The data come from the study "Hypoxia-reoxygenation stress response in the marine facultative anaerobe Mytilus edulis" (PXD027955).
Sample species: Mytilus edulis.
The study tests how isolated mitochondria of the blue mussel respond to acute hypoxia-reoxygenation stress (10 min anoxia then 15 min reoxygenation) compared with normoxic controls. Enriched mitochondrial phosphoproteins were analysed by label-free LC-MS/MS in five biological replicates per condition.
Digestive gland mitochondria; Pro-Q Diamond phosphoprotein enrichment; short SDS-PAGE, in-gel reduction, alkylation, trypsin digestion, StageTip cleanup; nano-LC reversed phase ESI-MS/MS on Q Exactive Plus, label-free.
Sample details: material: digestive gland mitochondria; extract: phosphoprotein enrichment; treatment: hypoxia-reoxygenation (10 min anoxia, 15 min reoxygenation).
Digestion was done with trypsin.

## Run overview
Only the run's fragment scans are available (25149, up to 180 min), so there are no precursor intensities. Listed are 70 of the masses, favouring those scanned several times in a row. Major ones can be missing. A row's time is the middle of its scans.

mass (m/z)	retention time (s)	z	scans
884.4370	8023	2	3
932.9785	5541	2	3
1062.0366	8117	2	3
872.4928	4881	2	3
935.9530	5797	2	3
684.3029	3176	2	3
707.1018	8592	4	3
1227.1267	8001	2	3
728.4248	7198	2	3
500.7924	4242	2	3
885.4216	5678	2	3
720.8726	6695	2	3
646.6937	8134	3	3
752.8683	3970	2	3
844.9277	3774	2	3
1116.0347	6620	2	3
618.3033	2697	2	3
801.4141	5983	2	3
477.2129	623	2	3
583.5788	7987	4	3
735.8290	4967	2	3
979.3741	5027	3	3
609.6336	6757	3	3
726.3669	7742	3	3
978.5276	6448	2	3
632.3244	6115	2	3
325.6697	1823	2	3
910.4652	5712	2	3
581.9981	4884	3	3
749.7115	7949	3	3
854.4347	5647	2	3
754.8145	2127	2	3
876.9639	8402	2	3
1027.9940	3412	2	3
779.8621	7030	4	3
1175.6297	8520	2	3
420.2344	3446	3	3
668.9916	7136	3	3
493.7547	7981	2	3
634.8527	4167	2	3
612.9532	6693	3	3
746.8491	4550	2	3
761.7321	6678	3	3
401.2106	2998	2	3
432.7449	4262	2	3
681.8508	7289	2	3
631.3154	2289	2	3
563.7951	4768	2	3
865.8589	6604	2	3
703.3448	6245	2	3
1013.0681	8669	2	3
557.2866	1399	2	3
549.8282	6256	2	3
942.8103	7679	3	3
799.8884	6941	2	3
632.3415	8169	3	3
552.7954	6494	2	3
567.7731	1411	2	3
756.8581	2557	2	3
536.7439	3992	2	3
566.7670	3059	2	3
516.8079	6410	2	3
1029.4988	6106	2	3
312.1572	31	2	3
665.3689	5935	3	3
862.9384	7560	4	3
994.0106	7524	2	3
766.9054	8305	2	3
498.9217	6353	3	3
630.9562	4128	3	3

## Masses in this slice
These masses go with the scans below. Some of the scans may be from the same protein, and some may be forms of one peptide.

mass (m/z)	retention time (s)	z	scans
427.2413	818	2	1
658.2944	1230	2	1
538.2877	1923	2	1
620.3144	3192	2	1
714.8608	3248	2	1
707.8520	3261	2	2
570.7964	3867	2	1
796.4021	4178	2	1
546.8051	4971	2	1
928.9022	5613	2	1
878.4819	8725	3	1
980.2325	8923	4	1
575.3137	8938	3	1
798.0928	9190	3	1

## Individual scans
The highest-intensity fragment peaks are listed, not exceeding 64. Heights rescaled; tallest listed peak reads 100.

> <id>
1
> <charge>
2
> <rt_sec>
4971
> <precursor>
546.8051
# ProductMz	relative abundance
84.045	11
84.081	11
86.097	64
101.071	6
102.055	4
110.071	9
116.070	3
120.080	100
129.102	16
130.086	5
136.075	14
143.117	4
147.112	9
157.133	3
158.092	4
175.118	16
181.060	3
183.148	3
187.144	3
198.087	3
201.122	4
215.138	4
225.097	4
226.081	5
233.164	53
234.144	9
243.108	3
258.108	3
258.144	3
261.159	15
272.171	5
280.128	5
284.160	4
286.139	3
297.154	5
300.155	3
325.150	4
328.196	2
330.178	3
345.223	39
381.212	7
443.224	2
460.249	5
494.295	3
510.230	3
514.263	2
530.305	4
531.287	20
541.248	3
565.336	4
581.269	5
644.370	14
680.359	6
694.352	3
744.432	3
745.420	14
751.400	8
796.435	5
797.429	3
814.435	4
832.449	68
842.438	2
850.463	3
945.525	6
Explained peaks:
| m/z | ion |
|---|---|
| 175.12 | y1 |
| 345.22 | y3 |
| 460.25 | y4 |
| 531.29 | y5 |
| 644.37 | y6 |
| 745.42 | y7 |
| 832.45 | y8 |
| 945.53 | y9 |
| 261.16 | b2 |
| 158.09 | y1-NH3 |
| 328.20 | y3-NH3 |
| 443.22 | y4-NH3 |
| 514.26 | y5-NH3 |
| 814.44 | y8-H2O |
| 330.18 | b3-H2O |
| 233.16 | a2 |
| 187.14 | internal TI-CO |
| 201.12 | internal LS |
| 215.14 | internal TI |
| 286.14 | internal DGI |
| 300.16 | internal IAD |
| 86.10 | L/I immonium |
| 120.08 | F immonium |
Assignment: FLSTIADGIR (prob. 0.99)
Another precursor seems to contribute: QNVADALFSK, charge 2, m/z 546.79; its peaks: y1 147.11, y2 234.14, b2 243.11, y3 381.21, y4 494.30, y5 565.34, y6 680.36, y7 751.40, y8 850.46

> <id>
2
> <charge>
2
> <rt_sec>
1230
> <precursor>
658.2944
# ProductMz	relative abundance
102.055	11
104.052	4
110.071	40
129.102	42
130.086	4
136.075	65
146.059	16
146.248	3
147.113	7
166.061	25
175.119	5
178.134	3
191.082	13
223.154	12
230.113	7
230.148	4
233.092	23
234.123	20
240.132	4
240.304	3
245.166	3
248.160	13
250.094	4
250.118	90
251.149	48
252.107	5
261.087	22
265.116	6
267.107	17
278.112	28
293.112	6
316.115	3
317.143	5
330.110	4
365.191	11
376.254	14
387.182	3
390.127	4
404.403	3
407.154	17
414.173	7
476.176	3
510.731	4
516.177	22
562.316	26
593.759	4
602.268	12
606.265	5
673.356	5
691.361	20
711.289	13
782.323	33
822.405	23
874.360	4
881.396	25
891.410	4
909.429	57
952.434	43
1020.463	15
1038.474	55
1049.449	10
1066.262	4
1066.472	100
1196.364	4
Explained peaks:
| m/z | ion |
|---|---|
| 147.11 | y1 |
| 248.16 | y2 |
| 376.25 | y3 |
| 562.32 | y5 |
| 691.36 | y6 |
| 822.41 | y7 |
| 909.43 | y8 |
| 1038.47 | y9 |
| 278.11 | b2 |
| 407.15 | b3 |
| 129.10 | y1-H2O |
| 130.09 | y1-NH3 |
| 230.15 | y2-H2O |
| 673.36 | y6-H2O |
| 1020.46 | y9-H2O |
| 510.73 | y9-H2O^2+ |
| 261.09 | b2-NH3 |
| 390.13 | b3-NH3 |
| 476.18 | b4-H2O |
| 250.12 | a2 |
| 265.12 | internal YE-CO |
| 293.11 | internal YE |
| 316.12 | internal EGE |
| 102.06 | E immonium |
| 104.05 | M immonium |
| 136.08 | Y immonium |
Assignment: NYESMEGEKTK (prob. 0.99)
Another precursor seems to contribute: IHNAVAAC(cam)SSMR, charge 2, m/z 658.81; its peaks: y1 175.12, b2 251.15, b3 365.19, y6 711.29, y7 782.32, y8 881.40, y9 952.43, y10 1066.47

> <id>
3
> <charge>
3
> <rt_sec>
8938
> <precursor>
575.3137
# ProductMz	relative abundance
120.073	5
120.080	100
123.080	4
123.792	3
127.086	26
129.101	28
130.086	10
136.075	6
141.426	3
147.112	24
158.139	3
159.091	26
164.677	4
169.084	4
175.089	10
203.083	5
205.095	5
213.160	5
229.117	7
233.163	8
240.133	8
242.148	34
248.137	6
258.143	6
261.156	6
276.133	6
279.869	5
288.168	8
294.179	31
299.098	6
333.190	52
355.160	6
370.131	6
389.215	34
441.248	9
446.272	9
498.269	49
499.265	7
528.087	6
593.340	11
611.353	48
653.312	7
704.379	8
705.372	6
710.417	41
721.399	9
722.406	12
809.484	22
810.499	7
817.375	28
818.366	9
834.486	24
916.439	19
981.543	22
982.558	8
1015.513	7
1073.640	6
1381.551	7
Explained peaks: -
Assignment: none found
Seems to contain ions of: AMIEKDEVVVIGFFK, charge 3, m/z 575.65; its peaks: y1 147.11, b2 203.08, y2 294.18, y3 441.25, y4 498.27, y5 611.35, b7 817.38, b8 916.44, b9 1015.51

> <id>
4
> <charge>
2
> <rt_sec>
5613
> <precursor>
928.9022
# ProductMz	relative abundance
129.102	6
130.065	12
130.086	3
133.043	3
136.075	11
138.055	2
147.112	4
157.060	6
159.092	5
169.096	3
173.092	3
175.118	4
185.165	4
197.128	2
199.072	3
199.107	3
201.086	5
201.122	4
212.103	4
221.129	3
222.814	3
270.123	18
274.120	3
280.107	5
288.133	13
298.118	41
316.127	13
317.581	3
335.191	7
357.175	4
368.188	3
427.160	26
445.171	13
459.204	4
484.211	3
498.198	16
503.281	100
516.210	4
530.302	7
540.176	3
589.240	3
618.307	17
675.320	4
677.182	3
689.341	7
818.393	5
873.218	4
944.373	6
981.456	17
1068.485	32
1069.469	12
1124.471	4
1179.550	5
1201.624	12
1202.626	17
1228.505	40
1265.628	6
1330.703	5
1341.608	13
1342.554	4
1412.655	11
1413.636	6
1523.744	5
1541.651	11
Explained peaks:
| m/z | ion |
|---|---|
| 147.11 | y1 |
| 335.19 | y3 |
| 503.28 | y5 |
| 618.31 | y6 |
| 689.34 | y7 |
| 818.39 | y8 |
| 981.46 | y9 |
| 1068.49 | y10 |
| 1228.51 | y11 |
| 1341.61 | y12 |
| 1412.66 | y13 |
| 1541.65 | y14 |
| 316.13 | b2 |
| 445.17 | b3 |
| 516.21 | b4 |
| 129.10 | y1-H2O |
| 130.09 | y1-NH3 |
| 298.12 | b2-H2O |
| 427.16 | b3-H2O |
| 498.20 | b4-H2O |
| 288.13 | a2 |
| 169.10 | internal PA |
| 173.09 | internal EA-CO |
| 201.09 | internal EA |
| 274.12 | internal LC(cam) |
| 357.18 | internal PAST |
| 540.18 | internal C(cam)SYE |
| 133.04 | C(cam) immonium |
| 136.08 | Y immonium |
| 159.09 | W immonium |
Assignment: EWEALC(cam)SYEADPASTK (prob. 0.99)

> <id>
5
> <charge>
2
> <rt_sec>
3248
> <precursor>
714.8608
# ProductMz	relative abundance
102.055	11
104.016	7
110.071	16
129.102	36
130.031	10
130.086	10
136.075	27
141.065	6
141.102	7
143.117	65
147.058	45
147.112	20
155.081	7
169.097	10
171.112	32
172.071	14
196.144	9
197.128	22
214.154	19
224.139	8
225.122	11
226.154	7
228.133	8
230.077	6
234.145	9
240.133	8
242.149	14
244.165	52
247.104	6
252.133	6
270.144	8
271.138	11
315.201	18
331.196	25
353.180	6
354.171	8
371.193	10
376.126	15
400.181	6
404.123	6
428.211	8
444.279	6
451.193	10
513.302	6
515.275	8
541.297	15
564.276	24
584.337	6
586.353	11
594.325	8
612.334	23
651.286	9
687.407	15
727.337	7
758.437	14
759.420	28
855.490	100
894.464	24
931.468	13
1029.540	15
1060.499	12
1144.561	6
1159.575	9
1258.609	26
Explained peaks:
| m/z | ion |
|---|---|
| 147.11 | y1 |
| 244.17 | y2 |
| 315.20 | y3 |
| 586.35 | y6 |
| 687.41 | y7 |
| 758.44 | y8 |
| 855.49 | y9 |
| 1029.54 | y10 |
| 515.28 | y10^2+ |
| 1144.56 | y11 |
| 1258.61 | y13 |
| 171.11 | b2 |
| 228.13 | b3 |
| 400.18 | b5 |
| 129.10 | y1-H2O |
| 130.09 | y1-NH3 |
| 226.15 | y2-H2O |
| 564.28 | y11-NH3^2+ |
| 143.12 | a2 |
| 141.10 | internal PA-CO |
| 169.10 | internal PA |
| 230.08 | internal GGD |
| 252.13 | internal PAT-H2O |
| 270.14 | internal PAT |
| 404.12 | internal GGDC(pam) |
| 428.21 | internal PATSA |
| 541.30 | internal PATSAL |
Assignment: AVGGDC(pam)PATSALAPK (prob. 0.90)

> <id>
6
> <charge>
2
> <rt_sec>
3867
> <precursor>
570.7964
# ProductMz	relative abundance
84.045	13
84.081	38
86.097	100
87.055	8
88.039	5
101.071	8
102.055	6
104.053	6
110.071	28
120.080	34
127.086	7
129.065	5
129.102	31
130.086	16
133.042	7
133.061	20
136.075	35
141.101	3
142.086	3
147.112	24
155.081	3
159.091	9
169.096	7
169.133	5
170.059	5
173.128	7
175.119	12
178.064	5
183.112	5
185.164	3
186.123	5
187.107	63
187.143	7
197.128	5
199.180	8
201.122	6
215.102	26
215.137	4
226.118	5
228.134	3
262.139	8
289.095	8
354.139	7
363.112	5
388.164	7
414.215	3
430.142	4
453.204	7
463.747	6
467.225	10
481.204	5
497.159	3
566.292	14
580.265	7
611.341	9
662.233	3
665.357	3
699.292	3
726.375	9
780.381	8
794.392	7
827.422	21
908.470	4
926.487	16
Explained peaks:
| m/z | ion |
|---|---|
| 147.11 | y1 |
| 262.14 | y2 |
| 611.34 | y5 |
| 726.38 | y6 |
| 827.42 | y7 |
| 414.22 | y7^2+ |
| 926.49 | y8 |
| 463.75 | y8^2+ |
| 215.10 | b2 |
| 780.38 | b7 |
| 129.10 | y1-H2O |
| 130.09 | y1-NH3 |
| 88.04 | a1 |
| 187.11 | a2 |
| 173.13 | internal VT-CO |
| 183.11 | internal VT-H2O |
| 201.12 | internal VT |
| 354.14 | internal TDH |
| 453.20 | internal VTDH |
| 467.23 | internal TDHL |
| 84.08 | K-NH3 immonium |
| 86.10 | L/I immonium |
| 110.07 | H immonium |
Assignment: DVVTDHLVDK (prob. 0.99)

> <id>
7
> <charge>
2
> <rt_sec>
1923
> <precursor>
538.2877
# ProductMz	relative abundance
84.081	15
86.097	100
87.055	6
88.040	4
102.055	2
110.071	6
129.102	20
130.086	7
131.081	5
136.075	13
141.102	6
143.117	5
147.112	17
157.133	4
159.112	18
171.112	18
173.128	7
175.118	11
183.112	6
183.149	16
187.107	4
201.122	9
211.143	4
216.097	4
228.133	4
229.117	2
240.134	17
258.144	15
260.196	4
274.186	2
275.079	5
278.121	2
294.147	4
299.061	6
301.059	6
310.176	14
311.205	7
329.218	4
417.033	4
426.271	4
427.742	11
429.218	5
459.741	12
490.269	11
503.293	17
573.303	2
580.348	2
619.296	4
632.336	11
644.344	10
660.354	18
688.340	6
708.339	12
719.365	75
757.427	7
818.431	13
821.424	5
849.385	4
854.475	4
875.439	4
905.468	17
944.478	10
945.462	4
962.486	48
Explained peaks:
| m/z | ion |
|---|---|
| 175.12 | y1 |
| 274.19 | y2 |
| 503.29 | y4 |
| 632.34 | y5 |
| 719.37 | y6 |
| 818.43 | y7 |
| 905.47 | y8 |
| 962.49 | y9 |
| 171.11 | b2 |
| 258.14 | b3 |
| 944.48 | y9-H2O |
| 945.46 | y9-NH3 |
| 240.13 | b3-H2O |
| 143.12 | a2 |
| 159.11 | internal SV-CO |
| 187.11 | internal SV |
| 228.13 | internal QV |
| 86.10 | L/I immonium |
| 102.06 | E immonium |
Assignment: IGSVSETQVR (prob. 0.90)

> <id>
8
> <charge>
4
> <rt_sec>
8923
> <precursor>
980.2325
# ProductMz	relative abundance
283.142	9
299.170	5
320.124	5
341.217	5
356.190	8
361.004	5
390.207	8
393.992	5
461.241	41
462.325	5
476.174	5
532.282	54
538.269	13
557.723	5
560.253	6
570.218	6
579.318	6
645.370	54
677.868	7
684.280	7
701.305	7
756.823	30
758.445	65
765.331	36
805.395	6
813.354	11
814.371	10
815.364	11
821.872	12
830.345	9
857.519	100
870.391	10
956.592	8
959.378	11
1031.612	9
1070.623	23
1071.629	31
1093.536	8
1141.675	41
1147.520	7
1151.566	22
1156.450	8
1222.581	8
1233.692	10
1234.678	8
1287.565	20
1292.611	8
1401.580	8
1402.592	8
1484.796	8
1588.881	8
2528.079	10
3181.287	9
Explained peaks:
| m/z | ion |
|---|---|
| 390.21 | y3 |
| 461.24 | y4 |
| 532.28 | y5 |
| 645.37 | y6 |
| 758.45 | y7 |
| 857.52 | y8 |
| 956.59 | y9 |
| 1070.62 | y10 |
| 1141.68 | y11 |
| 1484.80 | y14 |
| 830.35 | b8 |
| 959.38 | b9 |
| 1287.57 | b12 |
| 1401.58 | b13 |
| 701.31 | b13^2+ |
| 765.33 | b14^2+ |
| 821.87 | b15^2+ |
| 684.28 | b7-H2O |
| 1156.45 | b11-H2O |
| 756.82 | b14-NH3^2+ |
| 813.35 | b15-NH3^2+ |
| 320.12 | internal DGF |
| 356.19 | internal LNQ |
| 1402.59 | b13 isotope |
Assignment: SFGGHSEQENTLNQLLVEMDGFNTQANVVILAATNR (prob. 0.90)

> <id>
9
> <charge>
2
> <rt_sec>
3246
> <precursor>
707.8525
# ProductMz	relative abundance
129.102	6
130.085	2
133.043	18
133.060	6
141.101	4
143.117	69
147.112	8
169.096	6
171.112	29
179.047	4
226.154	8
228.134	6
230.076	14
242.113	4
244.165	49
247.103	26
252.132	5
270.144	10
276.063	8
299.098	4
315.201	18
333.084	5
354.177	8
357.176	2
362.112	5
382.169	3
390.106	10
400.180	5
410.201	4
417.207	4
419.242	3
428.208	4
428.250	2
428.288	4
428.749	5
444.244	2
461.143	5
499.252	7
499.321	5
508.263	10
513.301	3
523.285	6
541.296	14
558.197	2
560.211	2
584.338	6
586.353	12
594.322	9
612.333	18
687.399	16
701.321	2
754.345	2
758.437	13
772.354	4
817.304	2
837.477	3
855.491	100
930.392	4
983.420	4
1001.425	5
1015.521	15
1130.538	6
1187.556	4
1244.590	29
Against scan 5, the neutral mass is about 14.02 Da lighter. Shared peaks include scan 5's b5, y1, y2, y3, y6, y7, y8 and y9. Moved by the same mass, divided by the ion's charge: that scan's y10 to 1015.52, y10^2+ to 508.26, y11 to 1130.54, y13 to 1244.59.
Explained peaks:
| m/z | ion |
|---|---|
| 147.11 | y1 |
| 244.17 | y2 |
| 315.20 | y3 |
| 428.29 | y4 |
| 499.32 | y5 |
| 586.35 | y6 |
| 687.40 | y7 |
| 758.44 | y8 |
| 855.49 | y9 |
| 428.25 | y9^2+ |
| 1015.52 | y10 |
| 508.26 | y10^2+ |
| 1130.54 | y11 |
| 1244.59 | y13 |
| 171.11 | b2 |
| 228.13 | b3 |
| 400.18 | b5 |
| 560.21 | b6 |
| 129.10 | y1-H2O |
| 130.09 | y1-NH3 |
| 226.15 | y2-H2O |
| 837.48 | y9-H2O |
| 419.24 | y9-H2O^2+ |
| 382.17 | b5-H2O |
| 143.12 | a2 |
| 141.10 | internal PA-CO |
| 169.10 | internal PA |
| 230.08 | internal GGD |
| 252.13 | internal PAT-H2O |
| 270.14 | internal PAT |
| 276.06 | internal DC(cam) |
| 333.08 | internal GDC(cam) |
| 357.18 | internal PATS |
| 390.11 | internal GGDC(cam) |
| 541.30 | internal PATSAL |
| 133.04 | C(cam) immonium |
Assignment: AVGGDC(cam)PATSALAPK (prob. 0.99)

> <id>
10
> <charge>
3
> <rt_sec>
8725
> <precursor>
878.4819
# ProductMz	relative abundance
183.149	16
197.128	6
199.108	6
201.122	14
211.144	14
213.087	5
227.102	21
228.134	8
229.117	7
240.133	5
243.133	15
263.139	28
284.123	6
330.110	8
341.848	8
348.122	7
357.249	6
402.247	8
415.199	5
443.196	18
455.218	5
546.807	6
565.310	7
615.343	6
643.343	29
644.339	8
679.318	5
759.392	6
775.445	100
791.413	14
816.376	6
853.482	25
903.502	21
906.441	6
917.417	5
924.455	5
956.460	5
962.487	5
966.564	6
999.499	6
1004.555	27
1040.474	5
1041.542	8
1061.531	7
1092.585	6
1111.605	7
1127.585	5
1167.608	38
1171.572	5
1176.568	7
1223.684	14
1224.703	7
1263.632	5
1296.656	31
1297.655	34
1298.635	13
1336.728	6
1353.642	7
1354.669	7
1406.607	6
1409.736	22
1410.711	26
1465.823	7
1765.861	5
Explained peaks:
| m/z | ion |
|---|---|
| 402.25 | y3 |
| 565.31 | y4 |
| 775.45 | y6 |
| 903.50 | y7 |
| 1004.56 | y8 |
| 1167.61 | y9 |
| 1296.66 | y10 |
| 1409.74 | y11 |
| 643.34 | b6 |
| 853.48 | b8 |
| 966.56 | b9 |
| 1223.68 | b12 |
| 1465.82 | b14 |
| 240.13 | b2-H2O |
| 1092.59 | b11-H2O |
| 546.81 | b11-H2O^2+ |
| 615.34 | a6 |
| 183.15 | internal LP-CO |
| 201.12 | internal SL |
| 211.14 | internal LP |
| 228.13 | internal VQ |
| 243.13 | internal IE |
| 263.14 | internal YV |
| 1297.66 | y10 isotope |
Assignment: KENSALPILGSLIEYTQPLYVQR via the M+1 peak (prob. 0.99)

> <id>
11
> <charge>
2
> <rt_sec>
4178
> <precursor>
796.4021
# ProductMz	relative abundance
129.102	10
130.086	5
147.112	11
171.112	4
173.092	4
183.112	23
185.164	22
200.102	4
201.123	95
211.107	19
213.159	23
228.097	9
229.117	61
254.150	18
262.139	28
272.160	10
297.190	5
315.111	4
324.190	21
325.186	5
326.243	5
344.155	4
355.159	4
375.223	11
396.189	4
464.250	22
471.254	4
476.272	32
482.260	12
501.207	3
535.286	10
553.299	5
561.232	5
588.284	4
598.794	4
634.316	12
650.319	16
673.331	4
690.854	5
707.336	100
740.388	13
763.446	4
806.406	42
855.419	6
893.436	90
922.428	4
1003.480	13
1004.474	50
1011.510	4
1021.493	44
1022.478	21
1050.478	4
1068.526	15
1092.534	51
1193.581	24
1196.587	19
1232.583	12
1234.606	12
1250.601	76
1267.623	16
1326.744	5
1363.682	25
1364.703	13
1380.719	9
Explained peaks:
| m/z | ion |
|---|---|
| 147.11 | y1 |
| 262.14 | y2 |
| 375.22 | y3 |
| 476.27 | y4 |
| 650.32 | y5 |
| 707.34 | y6 |
| 806.41 | y7 |
| 893.44 | y8 |
| 1021.49 | y9 |
| 1092.53 | y10 |
| 1193.58 | y11 |
| 1250.60 | y12 |
| 1363.68 | y13 |
| 229.12 | b2 |
| 129.10 | y1-H2O |
| 130.09 | y1-NH3 |
| 1003.48 | y9-H2O |
| 1004.47 | y9-NH3 |
| 588.28 | y11-H2O^2+ |
| 1232.58 | y12-H2O |
| 211.11 | b2-H2O |
| 324.19 | b3-H2O |
| 482.26 | b5-H2O |
| 553.30 | b6-H2O |
| 201.12 | a2 |
| 171.11 | internal LG |
| 173.09 | internal TA |
| 185.16 | internal VL-CO |
| 200.10 | internal AQ |
| 213.16 | internal VL |
| 254.15 | internal LGT-H2O |
| 272.16 | internal LGT |
Assignment: EVLGTAQSVGC(pam)TIDK (prob. 0.90)

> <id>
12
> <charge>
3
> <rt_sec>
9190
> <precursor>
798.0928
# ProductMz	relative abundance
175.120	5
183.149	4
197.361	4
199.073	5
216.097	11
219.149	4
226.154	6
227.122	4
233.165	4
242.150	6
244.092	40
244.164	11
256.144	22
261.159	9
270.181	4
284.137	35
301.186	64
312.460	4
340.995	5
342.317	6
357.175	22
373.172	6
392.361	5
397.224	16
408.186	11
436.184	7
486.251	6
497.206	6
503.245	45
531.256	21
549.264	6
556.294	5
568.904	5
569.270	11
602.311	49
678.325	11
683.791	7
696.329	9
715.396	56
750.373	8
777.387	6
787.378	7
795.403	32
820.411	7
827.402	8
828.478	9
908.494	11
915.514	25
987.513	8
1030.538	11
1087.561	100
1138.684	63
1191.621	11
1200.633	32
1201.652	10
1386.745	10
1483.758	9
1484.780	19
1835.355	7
Explained peaks: -
Assignment: no confident match

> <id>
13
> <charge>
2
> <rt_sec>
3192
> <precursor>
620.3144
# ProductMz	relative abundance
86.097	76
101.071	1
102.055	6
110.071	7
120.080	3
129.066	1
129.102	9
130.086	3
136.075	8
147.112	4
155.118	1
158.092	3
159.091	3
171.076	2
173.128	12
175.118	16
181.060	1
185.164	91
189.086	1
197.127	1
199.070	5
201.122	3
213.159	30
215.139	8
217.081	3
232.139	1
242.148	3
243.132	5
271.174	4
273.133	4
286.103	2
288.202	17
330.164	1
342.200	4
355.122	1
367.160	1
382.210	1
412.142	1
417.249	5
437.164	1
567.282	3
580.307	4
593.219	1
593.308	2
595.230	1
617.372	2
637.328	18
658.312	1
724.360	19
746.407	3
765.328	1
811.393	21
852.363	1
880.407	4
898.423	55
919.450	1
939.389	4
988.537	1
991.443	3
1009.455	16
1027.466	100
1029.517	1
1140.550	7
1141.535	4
Explained peaks:
| m/z | ion |
|---|---|
| 175.12 | y1 |
| 288.20 | y2 |
| 580.31 | y4 |
| 637.33 | y5 |
| 724.36 | y6 |
| 811.39 | y7 |
| 898.42 | y8 |
| 1027.47 | y9 |
| 1140.55 | y10 |
| 213.16 | b2 |
| 342.20 | b3 |
| 158.09 | y1-NH3 |
| 271.17 | y2-NH3 |
| 880.41 | y8-H2O |
| 1009.46 | y9-H2O |
| 185.16 | a2 |
| 189.09 | internal ES-CO |
| 199.07 | internal ES-H2O |
| 215.14 | internal IE-CO |
| 217.08 | internal ES |
| 243.13 | internal IE |
| 330.16 | internal IES |
| 437.16 | internal SGYE |
| 86.10 | L/I immonium |
| 102.06 | E immonium |
| 136.08 | Y immonium |
Assignment: VIESSSGYELR (prob. 0.99)

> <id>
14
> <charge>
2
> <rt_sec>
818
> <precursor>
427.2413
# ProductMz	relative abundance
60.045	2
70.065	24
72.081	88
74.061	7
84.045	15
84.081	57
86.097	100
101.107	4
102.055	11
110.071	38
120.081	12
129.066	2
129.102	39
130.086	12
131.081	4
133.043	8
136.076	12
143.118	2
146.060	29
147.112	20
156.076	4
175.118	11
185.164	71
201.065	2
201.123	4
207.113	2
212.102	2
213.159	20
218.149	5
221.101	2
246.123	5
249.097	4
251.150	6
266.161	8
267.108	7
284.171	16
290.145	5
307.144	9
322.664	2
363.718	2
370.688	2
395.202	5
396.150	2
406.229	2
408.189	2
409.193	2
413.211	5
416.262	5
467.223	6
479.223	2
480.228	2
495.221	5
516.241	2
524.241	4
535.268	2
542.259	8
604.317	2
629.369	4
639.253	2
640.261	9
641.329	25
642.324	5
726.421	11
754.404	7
Explained peaks:
| m/z | ion |
|---|---|
| 147.11 | y1 |
| 284.17 | y2 |
| 413.21 | y3 |
| 542.26 | y4 |
| 641.33 | y5 |
| 754.40 | y6 |
| 213.16 | b2 |
| 129.10 | y1-H2O |
| 130.09 | y1-NH3 |
| 266.16 | y2-H2O |
| 395.20 | y3-H2O |
| 524.24 | y4-H2O |
| 185.16 | a2 |
| 249.10 | internal EH-H2O |
| 267.11 | internal EH |
| 396.15 | internal EEH |
| 495.22 | internal VEEH |
| 72.08 | V immonium |
| 84.05 | E-H2O immonium |
| 84.08 | K-NH3 immonium |
| 86.10 | L/I immonium |
| 101.11 | K immonium |
| 102.06 | E immonium |
| 110.07 | H immonium |
Assignment: VLVEEHK (prob. 0.99)

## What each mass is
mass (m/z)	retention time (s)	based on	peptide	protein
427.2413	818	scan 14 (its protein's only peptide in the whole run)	VLVEEHK	Uncharacterized protein (A0A8S3UXP8) (rests on one peptide)
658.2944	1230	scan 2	NYESMEGEKTK	ERLIN (A0A8S3T2U0)
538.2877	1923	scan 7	IGSVSETQVR	PTPRN (A0A8S3TLW6)
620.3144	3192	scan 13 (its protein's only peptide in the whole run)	VIESSSGYELR	Heme-binding protein 2 (A0A8S3QLT2) (rests on one peptide)
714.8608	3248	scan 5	AVGGDC(pam)PATSALAPK	Large ribosomal subunit protein uL11 (A0A8S3RQP1)
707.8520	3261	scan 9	AVGGDC(cam)PATSALAPK	Large ribosomal subunit protein uL11 (A0A8S3RQP1)
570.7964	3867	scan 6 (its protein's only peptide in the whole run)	DVVTDHLVDK	CUL3 (A0A8S3RAM4) (rests on one peptide)
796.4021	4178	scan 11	EVLGTAQSVGC(pam)TIDK	Large ribosomal subunit protein uL11 (A0A8S3RQP1)
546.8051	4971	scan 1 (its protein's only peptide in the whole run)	FLSTIADGIR	L-serine ammonia-lyase (A0A8S3QQ52) (rests on one peptide)
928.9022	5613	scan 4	EWEALC(cam)SYEADPASTK	PTPRN (A0A8S3TLW6)
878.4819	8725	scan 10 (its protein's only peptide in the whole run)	KENSALPILGSLIEYTQPLYVQR via the M+1 peak	Sulfhydryl light chain (A0A8S3PY01) (rests on one peptide)
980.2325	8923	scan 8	SFGGHSEQENTLNQLLVEMDGFNTQANVVILAATNR	AFG3 (A0A8S3TA38)
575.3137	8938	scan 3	unassigned	-
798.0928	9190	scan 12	unassigned	-

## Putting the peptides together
- Scans 4 and 7: 2 peptides of PTPRN (MEDL_47293, A0A8S3TLW6). These scans cover residues 612-621 and 666-681 of its 933 residues.
- Scans 5, 9 and 11: 2 peptides of Large ribosomal subunit protein uL11 (MEDL_23283, A0A8S3RQP1). These scans cover residues 17-31 and 131-145 of its 165 residues.